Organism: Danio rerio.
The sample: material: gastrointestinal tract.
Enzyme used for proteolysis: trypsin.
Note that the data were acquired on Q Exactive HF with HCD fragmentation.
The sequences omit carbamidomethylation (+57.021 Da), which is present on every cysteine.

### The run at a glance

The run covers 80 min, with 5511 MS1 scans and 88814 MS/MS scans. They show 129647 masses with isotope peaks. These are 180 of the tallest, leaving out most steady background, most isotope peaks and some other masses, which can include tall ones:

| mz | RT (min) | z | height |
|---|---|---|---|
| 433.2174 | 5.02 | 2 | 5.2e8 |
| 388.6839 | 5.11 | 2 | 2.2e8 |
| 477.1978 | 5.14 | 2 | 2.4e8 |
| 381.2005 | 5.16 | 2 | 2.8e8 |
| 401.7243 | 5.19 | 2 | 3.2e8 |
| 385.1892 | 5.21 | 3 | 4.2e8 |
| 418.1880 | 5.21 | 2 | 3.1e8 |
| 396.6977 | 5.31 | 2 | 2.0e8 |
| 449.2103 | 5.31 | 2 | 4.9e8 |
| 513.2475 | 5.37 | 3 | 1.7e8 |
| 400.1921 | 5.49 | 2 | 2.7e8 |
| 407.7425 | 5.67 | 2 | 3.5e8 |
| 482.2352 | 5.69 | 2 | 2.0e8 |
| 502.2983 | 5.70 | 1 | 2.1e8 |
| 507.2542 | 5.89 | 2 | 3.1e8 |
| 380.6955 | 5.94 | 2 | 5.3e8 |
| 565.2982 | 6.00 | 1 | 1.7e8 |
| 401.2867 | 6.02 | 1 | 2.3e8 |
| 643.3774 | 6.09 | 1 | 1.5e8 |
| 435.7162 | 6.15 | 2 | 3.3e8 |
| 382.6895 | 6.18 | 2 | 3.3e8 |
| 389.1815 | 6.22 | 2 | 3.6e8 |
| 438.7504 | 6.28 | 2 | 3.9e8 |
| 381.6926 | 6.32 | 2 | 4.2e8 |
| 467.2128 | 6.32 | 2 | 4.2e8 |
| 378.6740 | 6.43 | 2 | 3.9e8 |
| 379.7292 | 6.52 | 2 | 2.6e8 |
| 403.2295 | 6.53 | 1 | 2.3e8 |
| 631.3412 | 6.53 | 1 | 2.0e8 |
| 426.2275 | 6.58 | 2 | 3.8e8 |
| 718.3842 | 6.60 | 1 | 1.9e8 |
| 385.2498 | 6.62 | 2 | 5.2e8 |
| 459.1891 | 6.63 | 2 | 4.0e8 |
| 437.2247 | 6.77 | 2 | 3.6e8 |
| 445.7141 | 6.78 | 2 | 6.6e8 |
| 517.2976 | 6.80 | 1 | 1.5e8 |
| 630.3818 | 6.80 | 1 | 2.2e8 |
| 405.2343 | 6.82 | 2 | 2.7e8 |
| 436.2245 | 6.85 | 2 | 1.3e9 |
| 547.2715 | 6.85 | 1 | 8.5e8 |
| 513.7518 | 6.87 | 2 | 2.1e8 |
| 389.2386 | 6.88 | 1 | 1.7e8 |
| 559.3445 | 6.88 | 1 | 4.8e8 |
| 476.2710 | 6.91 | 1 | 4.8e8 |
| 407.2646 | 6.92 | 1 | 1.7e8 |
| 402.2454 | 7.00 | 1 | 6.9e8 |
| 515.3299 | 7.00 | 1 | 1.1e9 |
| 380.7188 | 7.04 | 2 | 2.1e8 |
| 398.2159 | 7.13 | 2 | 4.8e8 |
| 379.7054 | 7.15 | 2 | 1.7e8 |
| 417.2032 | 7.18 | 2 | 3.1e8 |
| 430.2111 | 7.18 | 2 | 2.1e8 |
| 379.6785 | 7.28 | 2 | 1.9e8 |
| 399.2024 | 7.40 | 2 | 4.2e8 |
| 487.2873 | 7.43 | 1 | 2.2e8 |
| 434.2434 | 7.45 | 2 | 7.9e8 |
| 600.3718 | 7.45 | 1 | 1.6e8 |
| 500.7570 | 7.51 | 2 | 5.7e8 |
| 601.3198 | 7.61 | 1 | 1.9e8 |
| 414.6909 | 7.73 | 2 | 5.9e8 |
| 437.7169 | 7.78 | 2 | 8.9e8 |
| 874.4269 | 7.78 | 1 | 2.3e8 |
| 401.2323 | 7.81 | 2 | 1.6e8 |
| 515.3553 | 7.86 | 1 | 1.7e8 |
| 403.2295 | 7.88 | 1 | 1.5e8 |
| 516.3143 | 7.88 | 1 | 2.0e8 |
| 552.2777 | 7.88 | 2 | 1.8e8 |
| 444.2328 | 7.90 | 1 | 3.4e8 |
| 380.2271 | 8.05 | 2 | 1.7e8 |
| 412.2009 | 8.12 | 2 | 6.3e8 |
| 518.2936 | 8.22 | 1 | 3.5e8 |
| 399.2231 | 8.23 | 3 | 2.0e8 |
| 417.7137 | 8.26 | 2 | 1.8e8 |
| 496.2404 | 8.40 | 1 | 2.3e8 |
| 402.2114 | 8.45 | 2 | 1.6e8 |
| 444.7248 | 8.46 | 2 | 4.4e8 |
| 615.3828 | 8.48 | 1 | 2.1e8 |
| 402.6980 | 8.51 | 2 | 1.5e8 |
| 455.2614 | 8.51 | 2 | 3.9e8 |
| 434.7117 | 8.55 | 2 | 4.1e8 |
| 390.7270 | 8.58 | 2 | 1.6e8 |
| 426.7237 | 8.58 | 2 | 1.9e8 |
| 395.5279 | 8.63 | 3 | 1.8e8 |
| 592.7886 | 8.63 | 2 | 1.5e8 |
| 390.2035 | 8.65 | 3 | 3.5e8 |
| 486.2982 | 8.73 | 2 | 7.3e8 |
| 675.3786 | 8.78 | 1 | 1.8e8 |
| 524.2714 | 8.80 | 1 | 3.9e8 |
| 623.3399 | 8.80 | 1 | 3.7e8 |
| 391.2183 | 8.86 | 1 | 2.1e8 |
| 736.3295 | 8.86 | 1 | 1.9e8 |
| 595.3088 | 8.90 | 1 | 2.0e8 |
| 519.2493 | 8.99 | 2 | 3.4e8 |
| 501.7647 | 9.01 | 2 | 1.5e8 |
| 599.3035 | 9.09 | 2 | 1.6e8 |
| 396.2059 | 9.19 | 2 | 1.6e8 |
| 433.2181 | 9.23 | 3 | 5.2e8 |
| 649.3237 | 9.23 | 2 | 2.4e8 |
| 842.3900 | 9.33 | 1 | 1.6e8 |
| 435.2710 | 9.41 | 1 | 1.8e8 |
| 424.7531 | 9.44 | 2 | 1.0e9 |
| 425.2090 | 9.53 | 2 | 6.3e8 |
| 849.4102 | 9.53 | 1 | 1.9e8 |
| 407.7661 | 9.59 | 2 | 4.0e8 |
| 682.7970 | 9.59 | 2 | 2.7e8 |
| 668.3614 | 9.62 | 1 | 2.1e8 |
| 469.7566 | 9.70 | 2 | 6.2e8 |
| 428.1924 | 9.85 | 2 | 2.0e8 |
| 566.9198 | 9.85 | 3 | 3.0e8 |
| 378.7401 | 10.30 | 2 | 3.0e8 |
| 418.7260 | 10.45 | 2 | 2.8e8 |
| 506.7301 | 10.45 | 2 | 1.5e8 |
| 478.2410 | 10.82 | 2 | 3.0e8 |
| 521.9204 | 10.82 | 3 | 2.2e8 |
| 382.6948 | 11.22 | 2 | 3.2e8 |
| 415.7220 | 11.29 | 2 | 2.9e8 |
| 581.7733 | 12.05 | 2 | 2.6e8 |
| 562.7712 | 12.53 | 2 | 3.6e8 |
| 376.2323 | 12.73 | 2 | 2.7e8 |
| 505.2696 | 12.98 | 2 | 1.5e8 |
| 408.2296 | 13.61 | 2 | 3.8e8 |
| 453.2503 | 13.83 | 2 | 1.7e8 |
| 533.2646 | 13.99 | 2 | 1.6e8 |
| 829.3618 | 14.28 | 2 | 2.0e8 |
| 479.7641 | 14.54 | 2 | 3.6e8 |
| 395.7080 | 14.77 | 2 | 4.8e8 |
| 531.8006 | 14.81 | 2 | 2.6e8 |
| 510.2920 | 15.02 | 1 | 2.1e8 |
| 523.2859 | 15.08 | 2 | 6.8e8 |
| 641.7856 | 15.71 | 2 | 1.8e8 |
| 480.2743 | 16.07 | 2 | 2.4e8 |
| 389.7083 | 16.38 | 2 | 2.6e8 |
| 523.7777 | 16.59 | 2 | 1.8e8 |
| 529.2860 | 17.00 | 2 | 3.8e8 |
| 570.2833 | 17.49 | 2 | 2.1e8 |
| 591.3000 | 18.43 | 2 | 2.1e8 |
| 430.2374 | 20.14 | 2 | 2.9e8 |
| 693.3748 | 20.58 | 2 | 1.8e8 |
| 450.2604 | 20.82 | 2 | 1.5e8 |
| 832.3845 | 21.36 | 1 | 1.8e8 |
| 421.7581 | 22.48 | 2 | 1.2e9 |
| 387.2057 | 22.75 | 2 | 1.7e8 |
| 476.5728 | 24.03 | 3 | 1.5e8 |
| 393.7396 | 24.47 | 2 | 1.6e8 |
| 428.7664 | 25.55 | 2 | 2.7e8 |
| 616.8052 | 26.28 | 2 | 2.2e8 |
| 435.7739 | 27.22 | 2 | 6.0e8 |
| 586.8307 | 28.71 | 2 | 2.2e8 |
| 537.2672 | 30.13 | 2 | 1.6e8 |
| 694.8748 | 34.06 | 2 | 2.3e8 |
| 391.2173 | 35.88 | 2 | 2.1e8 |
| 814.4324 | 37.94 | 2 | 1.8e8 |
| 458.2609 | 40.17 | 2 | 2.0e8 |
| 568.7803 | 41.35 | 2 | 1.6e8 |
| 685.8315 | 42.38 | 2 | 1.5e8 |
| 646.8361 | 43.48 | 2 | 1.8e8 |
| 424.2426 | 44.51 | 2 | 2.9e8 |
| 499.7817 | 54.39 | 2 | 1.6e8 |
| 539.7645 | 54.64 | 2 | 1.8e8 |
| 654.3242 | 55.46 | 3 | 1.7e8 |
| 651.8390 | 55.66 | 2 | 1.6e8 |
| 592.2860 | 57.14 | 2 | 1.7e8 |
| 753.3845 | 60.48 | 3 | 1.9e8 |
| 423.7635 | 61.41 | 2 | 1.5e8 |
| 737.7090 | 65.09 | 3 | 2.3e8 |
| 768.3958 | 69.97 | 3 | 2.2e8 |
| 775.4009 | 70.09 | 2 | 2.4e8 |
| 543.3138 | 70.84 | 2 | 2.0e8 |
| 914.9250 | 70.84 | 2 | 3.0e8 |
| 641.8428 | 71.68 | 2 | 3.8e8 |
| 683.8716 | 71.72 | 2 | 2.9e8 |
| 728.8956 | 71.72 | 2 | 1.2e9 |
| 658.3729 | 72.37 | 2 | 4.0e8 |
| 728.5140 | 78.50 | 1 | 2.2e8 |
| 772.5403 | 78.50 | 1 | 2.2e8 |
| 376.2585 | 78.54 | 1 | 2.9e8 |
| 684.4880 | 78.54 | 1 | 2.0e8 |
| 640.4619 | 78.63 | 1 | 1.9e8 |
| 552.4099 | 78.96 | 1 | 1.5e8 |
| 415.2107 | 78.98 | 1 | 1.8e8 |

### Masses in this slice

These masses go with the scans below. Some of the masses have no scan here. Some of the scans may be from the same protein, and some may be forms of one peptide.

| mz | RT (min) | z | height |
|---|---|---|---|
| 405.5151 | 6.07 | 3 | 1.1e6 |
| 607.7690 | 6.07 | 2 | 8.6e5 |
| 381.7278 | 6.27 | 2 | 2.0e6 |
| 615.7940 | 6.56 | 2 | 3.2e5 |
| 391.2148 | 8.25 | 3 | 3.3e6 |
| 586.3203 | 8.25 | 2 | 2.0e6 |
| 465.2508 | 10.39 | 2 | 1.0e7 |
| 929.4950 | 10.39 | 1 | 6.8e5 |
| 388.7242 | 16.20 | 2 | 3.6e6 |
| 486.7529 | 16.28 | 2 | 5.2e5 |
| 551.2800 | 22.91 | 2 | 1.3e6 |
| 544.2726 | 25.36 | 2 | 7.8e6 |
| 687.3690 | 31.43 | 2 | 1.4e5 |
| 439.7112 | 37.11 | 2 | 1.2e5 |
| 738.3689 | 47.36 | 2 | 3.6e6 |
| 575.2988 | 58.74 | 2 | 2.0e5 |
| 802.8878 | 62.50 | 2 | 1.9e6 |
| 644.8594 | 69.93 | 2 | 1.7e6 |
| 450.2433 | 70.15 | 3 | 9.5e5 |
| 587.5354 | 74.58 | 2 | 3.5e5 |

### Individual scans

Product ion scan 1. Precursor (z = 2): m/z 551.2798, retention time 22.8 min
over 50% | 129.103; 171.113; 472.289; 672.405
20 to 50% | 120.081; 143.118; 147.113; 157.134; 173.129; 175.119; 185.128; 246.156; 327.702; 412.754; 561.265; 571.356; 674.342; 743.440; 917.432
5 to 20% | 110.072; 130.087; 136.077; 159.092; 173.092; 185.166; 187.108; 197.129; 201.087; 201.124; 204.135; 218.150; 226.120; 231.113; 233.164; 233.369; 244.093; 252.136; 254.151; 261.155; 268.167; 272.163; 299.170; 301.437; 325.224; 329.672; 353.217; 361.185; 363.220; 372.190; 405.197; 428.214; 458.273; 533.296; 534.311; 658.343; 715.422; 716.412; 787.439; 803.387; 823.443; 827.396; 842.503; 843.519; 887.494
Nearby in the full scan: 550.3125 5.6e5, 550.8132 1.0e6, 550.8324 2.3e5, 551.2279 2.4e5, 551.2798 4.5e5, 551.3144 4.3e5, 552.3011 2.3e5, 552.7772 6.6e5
Fragment annotation: 175.12 is y1 | 246.16 is y2 | 361.19 is y3 | 561.27 is y5 | 674.34 is y6 | 803.39 is y7 | 917.43 is y8 | 185.13 is b2 | 299.17 is b3 | 428.21 is b4 | 157.13 is a2
Best hit: ALNEIAEDAR (99%)
Protein: Irgf1 protein (irgf1, A9JRC3)

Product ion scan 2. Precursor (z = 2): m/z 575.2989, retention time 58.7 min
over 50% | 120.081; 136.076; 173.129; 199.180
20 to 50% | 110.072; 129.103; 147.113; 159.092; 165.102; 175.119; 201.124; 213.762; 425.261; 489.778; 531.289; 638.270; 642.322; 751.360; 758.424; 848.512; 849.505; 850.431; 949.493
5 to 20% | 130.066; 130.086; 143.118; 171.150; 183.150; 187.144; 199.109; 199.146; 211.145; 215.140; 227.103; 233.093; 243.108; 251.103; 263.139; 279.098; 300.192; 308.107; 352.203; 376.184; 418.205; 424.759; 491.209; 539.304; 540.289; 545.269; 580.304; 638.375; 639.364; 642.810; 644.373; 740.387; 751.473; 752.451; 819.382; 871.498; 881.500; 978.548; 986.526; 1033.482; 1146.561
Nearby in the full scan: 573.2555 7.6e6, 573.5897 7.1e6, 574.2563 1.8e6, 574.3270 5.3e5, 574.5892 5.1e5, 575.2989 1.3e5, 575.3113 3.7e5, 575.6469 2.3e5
Fragment annotation: 175.12 is y1 | 418.21 is y3 | 531.29 is y4 | 644.37 is y5 | 871.50 is y7 | 986.53 is y8 | 279.10 is b2 | 251.10 is a2 | 136.08 is imm(Y)
Best hit: YDLNLLQDR (99%)
Protein: Irgf1 protein (irgf1, A9JRC3)

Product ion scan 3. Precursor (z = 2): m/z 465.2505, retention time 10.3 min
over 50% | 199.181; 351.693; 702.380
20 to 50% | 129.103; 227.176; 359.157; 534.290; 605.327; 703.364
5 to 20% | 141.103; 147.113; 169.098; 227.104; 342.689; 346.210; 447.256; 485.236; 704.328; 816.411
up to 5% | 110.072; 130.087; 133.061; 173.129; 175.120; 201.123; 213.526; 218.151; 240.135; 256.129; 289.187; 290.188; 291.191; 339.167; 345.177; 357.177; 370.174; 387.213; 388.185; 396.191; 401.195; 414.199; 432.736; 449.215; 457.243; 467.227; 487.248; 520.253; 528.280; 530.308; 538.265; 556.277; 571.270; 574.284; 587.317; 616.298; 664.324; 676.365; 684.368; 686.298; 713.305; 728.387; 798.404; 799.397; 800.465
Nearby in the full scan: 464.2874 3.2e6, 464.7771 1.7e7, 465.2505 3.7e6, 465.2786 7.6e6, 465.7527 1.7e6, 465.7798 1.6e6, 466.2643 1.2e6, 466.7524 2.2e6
Fragment annotation: 133.06 is y1 | 359.16 is y3 | 487.25 is y4 | 616.30 is y5 | 816.41 is y7 | 227.18 is b2 | 686.30 is y6-NH3 | 798.40 is y7-H2O | 199.18 is a2 | 345.18 is internal-SEK
Best hit: LLSEKPEN (85%)
Protein: Thioredoxin (txnb, Q6DGI6)

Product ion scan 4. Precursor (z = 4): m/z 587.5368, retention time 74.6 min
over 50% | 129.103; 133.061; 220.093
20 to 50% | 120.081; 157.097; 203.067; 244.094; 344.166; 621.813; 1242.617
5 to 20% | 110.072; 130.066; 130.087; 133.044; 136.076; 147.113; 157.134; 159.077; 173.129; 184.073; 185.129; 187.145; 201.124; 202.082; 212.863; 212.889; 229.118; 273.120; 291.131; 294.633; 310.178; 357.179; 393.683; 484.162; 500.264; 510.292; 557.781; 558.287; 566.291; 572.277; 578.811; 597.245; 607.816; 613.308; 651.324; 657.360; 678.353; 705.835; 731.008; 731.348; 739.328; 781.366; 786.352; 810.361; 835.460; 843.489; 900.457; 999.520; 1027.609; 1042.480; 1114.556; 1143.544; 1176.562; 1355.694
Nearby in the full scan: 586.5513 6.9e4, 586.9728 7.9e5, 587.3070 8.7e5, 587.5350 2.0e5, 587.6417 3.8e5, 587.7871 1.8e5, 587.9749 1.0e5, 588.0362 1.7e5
Fragment annotation: no assignments
Best hit: not identified
Seems to contain ions of: VTELRDWVDQILASN [z=3] - 133.06 is y1 | 201.12 is b2 | 220.09 is y2 | 291.13 is y3 | 900.46 is b7 | 999.52 is b8 | 1114.56 is b9 | 1242.62 is b10 | 1355.69 is b11

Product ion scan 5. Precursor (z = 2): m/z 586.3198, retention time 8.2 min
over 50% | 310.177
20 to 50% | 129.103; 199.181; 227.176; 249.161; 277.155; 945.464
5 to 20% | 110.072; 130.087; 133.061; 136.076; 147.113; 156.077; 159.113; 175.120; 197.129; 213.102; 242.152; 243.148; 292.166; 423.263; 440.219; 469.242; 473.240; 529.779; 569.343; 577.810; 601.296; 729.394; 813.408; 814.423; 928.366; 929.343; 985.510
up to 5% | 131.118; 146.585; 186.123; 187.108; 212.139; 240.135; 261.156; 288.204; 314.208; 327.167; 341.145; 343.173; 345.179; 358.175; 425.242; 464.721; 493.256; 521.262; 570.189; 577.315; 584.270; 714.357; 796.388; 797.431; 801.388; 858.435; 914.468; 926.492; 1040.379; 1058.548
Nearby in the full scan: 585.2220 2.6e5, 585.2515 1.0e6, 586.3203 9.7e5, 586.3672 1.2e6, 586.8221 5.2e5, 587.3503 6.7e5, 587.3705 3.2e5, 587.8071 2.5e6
Relative to scan 3, the neutral mass is about 242.14 Da heavier. The peaks in common include that scan's b2 and y1. Shifted by that mass: scan 3's y3 to 601.30 (y5 here), y4 to 729.39 (y6 here), y5 to 858.44 (y7 here), y7 to 1058.55 (y9 here).
Fragment annotation: 133.06 is y1 | 261.16 is y2 | 601.30 is y5 | 729.39 is y6 | 858.44 is y7 | 945.46 is y8 | 473.24 is y8++ | 1058.55 is y9 | 529.78 is y9++ | 227.18 is b2 | 314.21 is b3 | 358.18 is y3-NH3 | 584.27 is y5-NH3 | 464.72 is y8-NH3++ | 521.26 is y9-NH3++ | 425.24 is b4-H2O | 199.18 is a2 | 577.32 is precursor-H2O++ | 577.81 is precursor-NH3++ | 327.17 is internal-SEK-H2O | 341.15 is internal-PEN | 345.18 is internal-SEK | 469.24 is internal-KPEN
Best hit: LLSEKPENKN (99%)
Protein: Thioredoxin (txnb, Q6DGI6)

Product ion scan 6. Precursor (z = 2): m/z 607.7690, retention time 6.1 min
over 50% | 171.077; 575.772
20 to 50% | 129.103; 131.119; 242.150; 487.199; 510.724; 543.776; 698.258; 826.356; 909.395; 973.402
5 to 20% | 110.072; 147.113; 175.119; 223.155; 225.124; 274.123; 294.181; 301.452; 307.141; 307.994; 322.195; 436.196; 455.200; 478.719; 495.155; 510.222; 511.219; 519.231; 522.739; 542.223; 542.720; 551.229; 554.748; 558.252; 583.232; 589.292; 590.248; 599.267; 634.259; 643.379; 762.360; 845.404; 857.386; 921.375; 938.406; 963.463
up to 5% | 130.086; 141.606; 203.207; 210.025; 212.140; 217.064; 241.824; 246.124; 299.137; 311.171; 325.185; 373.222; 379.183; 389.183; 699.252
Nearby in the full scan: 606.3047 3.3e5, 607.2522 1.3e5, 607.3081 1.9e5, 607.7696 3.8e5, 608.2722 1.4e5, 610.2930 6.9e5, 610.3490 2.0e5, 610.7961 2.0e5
Fragment annotation: 175.12 is y1 | 436.20 is y3 | 583.23 is y4 | 698.26 is y5 | 826.36 is y6 | 973.40 is y7 | 487.20 is y7++ | 551.23 is y8++ | 242.15 is b2 | 389.18 is b3 | 519.23 is y4-CH4SO | 634.26 is y5-CH4SO | 762.36 is y6-CH4SO | 909.40 is y7-CH4SO | 455.20 is y7-CH4SO++ | 542.22 is y8-H2O++ | 542.72 is y8-NH3++ | 225.12 is b2-NH3 | 325.19 is b3-CH4SO | 575.77 is precursor-CH4SO++
Best hit: LQM(+15.99)KDM(+15.99)TCR (99%)
Protein: Proteasome subunit alpha type (psma3, Q4V918)

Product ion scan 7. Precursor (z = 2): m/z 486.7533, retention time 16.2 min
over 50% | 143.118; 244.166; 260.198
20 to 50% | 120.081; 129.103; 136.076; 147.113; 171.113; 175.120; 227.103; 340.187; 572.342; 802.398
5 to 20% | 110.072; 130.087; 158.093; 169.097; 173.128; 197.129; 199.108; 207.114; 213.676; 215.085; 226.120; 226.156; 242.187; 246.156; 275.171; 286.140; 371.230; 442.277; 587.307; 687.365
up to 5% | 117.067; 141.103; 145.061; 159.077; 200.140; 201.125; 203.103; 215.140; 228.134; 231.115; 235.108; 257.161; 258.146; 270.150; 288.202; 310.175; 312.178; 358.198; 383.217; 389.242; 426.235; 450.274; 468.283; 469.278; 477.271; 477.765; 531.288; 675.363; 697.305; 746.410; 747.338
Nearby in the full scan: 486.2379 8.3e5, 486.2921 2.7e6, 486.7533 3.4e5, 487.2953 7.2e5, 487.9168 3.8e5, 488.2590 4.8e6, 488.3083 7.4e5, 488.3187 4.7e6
Fragment annotation: 147.11 is y1 | 275.17 is y2 | 572.34 is y5 | 687.37 is y6 | 802.40 is y7 | 171.11 is b2 | 286.14 is b3 | 129.10 is y1-H2O | 130.09 is y1-NH3 | 257.16 is y2-H2O | 371.23 is y3-NH3 | 143.12 is a2 | 258.15 is a3 | 426.24 is internal-PSLQ
Best hit: GLDDPSLQK (99%)
Protein: Irgf1 protein (irgf1, A9JRC3)

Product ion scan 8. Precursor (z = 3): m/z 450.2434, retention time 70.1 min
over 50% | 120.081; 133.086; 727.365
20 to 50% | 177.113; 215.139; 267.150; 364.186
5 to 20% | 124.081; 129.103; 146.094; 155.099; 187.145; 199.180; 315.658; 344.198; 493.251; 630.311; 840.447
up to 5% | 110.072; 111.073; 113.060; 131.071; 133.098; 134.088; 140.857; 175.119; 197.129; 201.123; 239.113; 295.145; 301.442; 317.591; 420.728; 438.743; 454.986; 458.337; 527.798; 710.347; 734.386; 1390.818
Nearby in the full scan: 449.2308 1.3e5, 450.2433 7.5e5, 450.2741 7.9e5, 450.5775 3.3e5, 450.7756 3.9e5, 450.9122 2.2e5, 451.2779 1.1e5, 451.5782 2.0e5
Fragment annotation: 175.12 is y1 | 493.25 is y4 | 630.31 is y5 | 315.66 is y5++ | 727.37 is y6 | 364.19 is y6++ | 840.45 is y7 | 420.73 is y7++ | 527.80 is y9++ | 295.15 is b2 | 267.15 is a2 | 187.15 is internal-TI-CO | 197.13 is internal-TI-H2O | 215.14 is internal-TI | 110.07 is imm(H) | 120.08 is imm(F)
Best hit: FFTIIPHNFGR (99%)
Protein: Poly [ADP-ribose] polymerase (parp3, Q7ZVB0)

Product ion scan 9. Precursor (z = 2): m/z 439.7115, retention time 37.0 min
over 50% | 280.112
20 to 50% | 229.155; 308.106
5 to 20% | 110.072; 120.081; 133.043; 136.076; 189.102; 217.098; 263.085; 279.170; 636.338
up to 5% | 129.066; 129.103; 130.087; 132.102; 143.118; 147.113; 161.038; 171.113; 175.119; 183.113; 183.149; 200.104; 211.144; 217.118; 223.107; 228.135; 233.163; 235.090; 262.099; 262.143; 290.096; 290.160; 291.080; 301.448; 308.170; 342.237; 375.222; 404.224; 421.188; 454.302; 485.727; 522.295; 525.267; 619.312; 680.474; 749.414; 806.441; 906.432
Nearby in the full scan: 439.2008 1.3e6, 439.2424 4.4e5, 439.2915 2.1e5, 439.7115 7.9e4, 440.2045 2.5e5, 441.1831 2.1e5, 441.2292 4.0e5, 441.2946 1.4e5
Fragment annotation: no assignments
Best hit: none found

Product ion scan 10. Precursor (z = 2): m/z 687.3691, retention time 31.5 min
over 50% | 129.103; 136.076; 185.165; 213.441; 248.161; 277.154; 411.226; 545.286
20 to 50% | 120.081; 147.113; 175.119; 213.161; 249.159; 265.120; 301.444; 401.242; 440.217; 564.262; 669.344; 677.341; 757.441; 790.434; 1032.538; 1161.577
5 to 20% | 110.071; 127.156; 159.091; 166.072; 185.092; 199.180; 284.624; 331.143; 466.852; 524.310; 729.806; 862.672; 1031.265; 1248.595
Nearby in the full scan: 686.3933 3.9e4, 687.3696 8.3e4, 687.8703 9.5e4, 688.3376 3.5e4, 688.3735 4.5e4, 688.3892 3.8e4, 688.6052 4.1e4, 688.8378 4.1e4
Fragment annotation: 147.11 is y1 | 564.26 is y5 | 677.34 is y6 | 790.43 is y7 | 1032.54 is y9 | 1161.58 is y10 | 213.16 is b2 | 129.10 is y1-H2O | 185.17 is a2
Best hit: VLENQLIDSSQK (99%)
Protein: Nucleolar protein 6 (nol6, F1Q4S6)

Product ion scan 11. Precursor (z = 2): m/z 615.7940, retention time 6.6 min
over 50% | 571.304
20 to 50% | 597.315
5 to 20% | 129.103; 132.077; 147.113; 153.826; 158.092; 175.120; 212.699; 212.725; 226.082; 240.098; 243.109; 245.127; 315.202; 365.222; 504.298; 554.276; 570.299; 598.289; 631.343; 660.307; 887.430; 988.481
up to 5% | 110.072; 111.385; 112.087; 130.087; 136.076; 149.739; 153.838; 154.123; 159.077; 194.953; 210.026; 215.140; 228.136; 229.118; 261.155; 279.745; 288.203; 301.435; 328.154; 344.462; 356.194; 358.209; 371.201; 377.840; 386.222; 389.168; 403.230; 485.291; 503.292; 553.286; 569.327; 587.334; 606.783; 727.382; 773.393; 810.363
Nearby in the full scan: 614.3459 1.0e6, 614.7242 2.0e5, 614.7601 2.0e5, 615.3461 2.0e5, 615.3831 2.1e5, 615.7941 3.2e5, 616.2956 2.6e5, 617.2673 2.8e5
Fragment annotation: 147.11 is y1 | 261.16 is y2 | 660.31 is y6 | 773.39 is y7 | 887.43 is y8 | 988.48 is y9 | 243.11 is b2 | 129.10 is y1-H2O | 130.09 is y1-NH3 | 226.08 is b2-NH3 | 606.78 is precursor-H2O++
Best hit: NQTNIGNNNNK (99%)
Protein: Poly [ADP-ribose] polymerase (parp3, Q7ZVB0)

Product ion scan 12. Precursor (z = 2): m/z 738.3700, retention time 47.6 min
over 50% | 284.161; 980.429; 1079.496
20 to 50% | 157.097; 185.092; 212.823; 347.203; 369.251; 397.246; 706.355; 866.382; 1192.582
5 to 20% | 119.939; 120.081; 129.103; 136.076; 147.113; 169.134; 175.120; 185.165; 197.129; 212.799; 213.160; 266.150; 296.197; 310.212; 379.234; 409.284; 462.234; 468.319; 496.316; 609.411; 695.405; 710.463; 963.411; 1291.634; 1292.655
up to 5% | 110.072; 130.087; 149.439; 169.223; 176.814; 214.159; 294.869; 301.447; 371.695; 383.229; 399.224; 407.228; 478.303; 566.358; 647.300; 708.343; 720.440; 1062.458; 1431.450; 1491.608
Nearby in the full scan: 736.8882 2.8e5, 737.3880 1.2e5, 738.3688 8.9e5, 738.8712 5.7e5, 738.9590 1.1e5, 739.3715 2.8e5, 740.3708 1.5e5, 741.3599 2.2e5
Fragment annotation: 175.12 is y1 | 347.20 is y3 | 462.23 is y4 | 706.36 is y6 | 866.38 is y7 | 980.43 is y8 | 1079.50 is y9 | 1192.58 is y10 | 185.09 is b2 | 284.16 is b3 | 397.25 is b4 | 496.32 is b5 | 266.15 is b3-H2O | 379.23 is b4-H2O | 478.30 is b5-H2O | 157.10 is a2 | 369.25 is a4 | 468.32 is a5 | 169.13 is internal-PV-CO | 185.17 is internal-VI-CO | 197.13 is internal-PV | 213.16 is internal-VI | 310.21 is internal-PVI | 409.28 is internal-PVIV | 120.08 is imm(F)
Best hit: SPVIVNCPFDATR (99%)
Protein: Keratinocyte-associated protein 3 (krtcap3, E7EZ14) (or a close relative)

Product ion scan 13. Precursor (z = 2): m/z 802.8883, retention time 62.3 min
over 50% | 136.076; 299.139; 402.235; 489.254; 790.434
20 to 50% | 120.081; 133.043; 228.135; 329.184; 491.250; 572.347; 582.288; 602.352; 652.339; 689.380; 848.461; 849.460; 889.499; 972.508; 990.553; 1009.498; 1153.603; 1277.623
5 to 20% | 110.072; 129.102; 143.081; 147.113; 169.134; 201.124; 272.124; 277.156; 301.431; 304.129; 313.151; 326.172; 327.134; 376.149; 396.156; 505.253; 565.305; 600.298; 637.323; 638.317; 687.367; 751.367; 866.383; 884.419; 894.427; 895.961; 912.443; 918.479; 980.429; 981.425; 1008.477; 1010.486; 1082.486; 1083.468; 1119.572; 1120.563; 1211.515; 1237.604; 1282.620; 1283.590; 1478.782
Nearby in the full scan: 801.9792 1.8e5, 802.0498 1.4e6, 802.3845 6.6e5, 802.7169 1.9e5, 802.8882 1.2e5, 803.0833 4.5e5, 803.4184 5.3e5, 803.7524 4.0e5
Fragment annotation: 147.11 is y1 | 572.35 is y5 | 687.37 is y6 | 972.51 is y9 | 1119.57 is y10 | 1277.62 is y12 | 327.13 is b2 | 129.10 is y1-H2O | 396.16 is b3-H2O | 299.14 is a2 | 329.18 is internal-SLQ | 120.08 is imm(F) | 136.08 is imm(Y)
Best hit: YYSAFGLDDPSLQK as its M+1 isotope (85%)
Protein: Irgf1 protein (irgf1, A9JRC3)

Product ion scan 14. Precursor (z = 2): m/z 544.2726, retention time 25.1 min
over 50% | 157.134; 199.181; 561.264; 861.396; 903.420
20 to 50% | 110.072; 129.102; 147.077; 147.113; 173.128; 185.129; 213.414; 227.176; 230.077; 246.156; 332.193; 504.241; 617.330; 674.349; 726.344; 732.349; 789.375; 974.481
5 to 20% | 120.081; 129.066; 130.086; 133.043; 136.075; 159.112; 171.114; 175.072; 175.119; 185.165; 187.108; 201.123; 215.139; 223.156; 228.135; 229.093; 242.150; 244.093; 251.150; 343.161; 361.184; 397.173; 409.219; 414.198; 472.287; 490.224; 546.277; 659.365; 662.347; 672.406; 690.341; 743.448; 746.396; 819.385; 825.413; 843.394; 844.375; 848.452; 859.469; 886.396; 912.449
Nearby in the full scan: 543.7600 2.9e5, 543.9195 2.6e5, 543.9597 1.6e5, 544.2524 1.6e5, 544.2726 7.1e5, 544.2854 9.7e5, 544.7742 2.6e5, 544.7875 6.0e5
Fragment annotation: 175.12 is y1 | 246.16 is y2 | 361.18 is y3 | 490.22 is y4 | 561.26 is y5 | 674.35 is y6 | 789.38 is y7 | 903.42 is y8 | 185.13 is b2 | 414.20 is b4 | 886.40 is y8-NH3 | 397.17 is b4-NH3 | 157.13 is a2 | 343.16 is internal-LND
Best hit: ALNDLAEDAR (70%); alternatively ALNDIAEDAR (30%)
Protein: a variant or close relative of Irgf1 protein (irgf1, A9JRC3)

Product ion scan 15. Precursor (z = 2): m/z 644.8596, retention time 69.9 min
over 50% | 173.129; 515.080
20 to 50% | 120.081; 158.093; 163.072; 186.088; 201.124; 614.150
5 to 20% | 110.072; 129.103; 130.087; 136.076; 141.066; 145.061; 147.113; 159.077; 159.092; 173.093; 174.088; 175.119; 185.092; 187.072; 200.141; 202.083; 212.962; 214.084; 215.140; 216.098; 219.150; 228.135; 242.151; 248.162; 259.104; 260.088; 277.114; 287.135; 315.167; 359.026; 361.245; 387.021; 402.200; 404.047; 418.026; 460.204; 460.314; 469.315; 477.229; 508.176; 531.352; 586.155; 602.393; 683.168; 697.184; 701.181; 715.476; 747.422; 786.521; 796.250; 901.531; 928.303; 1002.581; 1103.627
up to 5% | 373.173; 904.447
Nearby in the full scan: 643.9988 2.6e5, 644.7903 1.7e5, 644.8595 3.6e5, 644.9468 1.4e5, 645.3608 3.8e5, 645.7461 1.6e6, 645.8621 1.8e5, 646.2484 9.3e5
Fragment annotation: 147.11 is y1 | 248.16 is y2 | 361.25 is y3 | 460.31 is y4 | 531.35 is y5 | 602.39 is y6 | 715.48 is y7 | 786.52 is y8 | 901.53 is y9 | 1002.58 is y10 | 1103.63 is y11 | 186.09 is b2 | 287.14 is b3 | 129.10 is y1-H2O | 130.09 is y1-NH3 | 158.09 is a2 | 242.15 is internal-AAV
Best hit: NATTDALAAVLTK (99%)
Protein: Ankyrin-3 isoform X1 (ank3b, A0AC58GX00)

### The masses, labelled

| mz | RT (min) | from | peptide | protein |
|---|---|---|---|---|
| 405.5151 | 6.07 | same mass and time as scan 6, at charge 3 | LQM(+15.99)KDM(+15.99)TCR | psma3 |
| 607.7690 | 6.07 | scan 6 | LQM(+15.99)KDM(+15.99)TCR | psma3 |
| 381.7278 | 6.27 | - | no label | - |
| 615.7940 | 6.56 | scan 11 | NQTNIGNNNNK | parp3 |
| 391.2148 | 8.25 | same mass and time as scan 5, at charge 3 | LLSEKPENKN | txnb |
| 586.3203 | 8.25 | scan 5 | LLSEKPENKN | txnb |
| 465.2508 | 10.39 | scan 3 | LLSEKPEN | txnb |
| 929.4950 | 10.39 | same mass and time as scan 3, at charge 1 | LLSEKPEN | txnb |
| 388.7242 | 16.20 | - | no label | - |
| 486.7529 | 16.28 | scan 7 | GLDDPSLQK | irgf1 |
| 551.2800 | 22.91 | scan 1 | ALNEIAEDAR | irgf1 |
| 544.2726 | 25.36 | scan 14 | ALNDLAEDAR (I or L uncertain) | a variant or close relative of irgf1 |
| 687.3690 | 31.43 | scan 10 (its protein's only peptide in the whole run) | VLENQLIDSSQK | nol6 (rests on one peptide) |
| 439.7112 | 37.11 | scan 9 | no label | - |
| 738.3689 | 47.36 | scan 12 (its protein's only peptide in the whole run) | SPVIVNCPFDATR | krtcap3 (or a close relative) (rests on one peptide) |
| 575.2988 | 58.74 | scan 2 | YDLNLLQDR | irgf1 |
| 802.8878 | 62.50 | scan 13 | YYSAFGLDDPSLQK as its M+1 isotope | irgf1 |
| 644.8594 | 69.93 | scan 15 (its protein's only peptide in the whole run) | NATTDALAAVLTK | ank3b (rests on one peptide) |
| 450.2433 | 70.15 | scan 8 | FFTIIPHNFGR | parp3 |
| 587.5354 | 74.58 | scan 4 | no label | - |

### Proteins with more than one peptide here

- Scans 1, 2, 7, 13 and 14: 5 peptides of Irgf1 protein (irgf1, A9JRC3) or of its close relatives.
- Scans 3 and 5: 2 peptides of Thioredoxin (txnb, Q6DGI6). These scans cover residues 44-53 of its 107 residues.
- Scans 8 and 11: 2 peptides of Poly [ADP-ribose] polymerase (parp3, Q7ZVB0). These scans cover residues 72-82 and 256-266 of its 531 residues.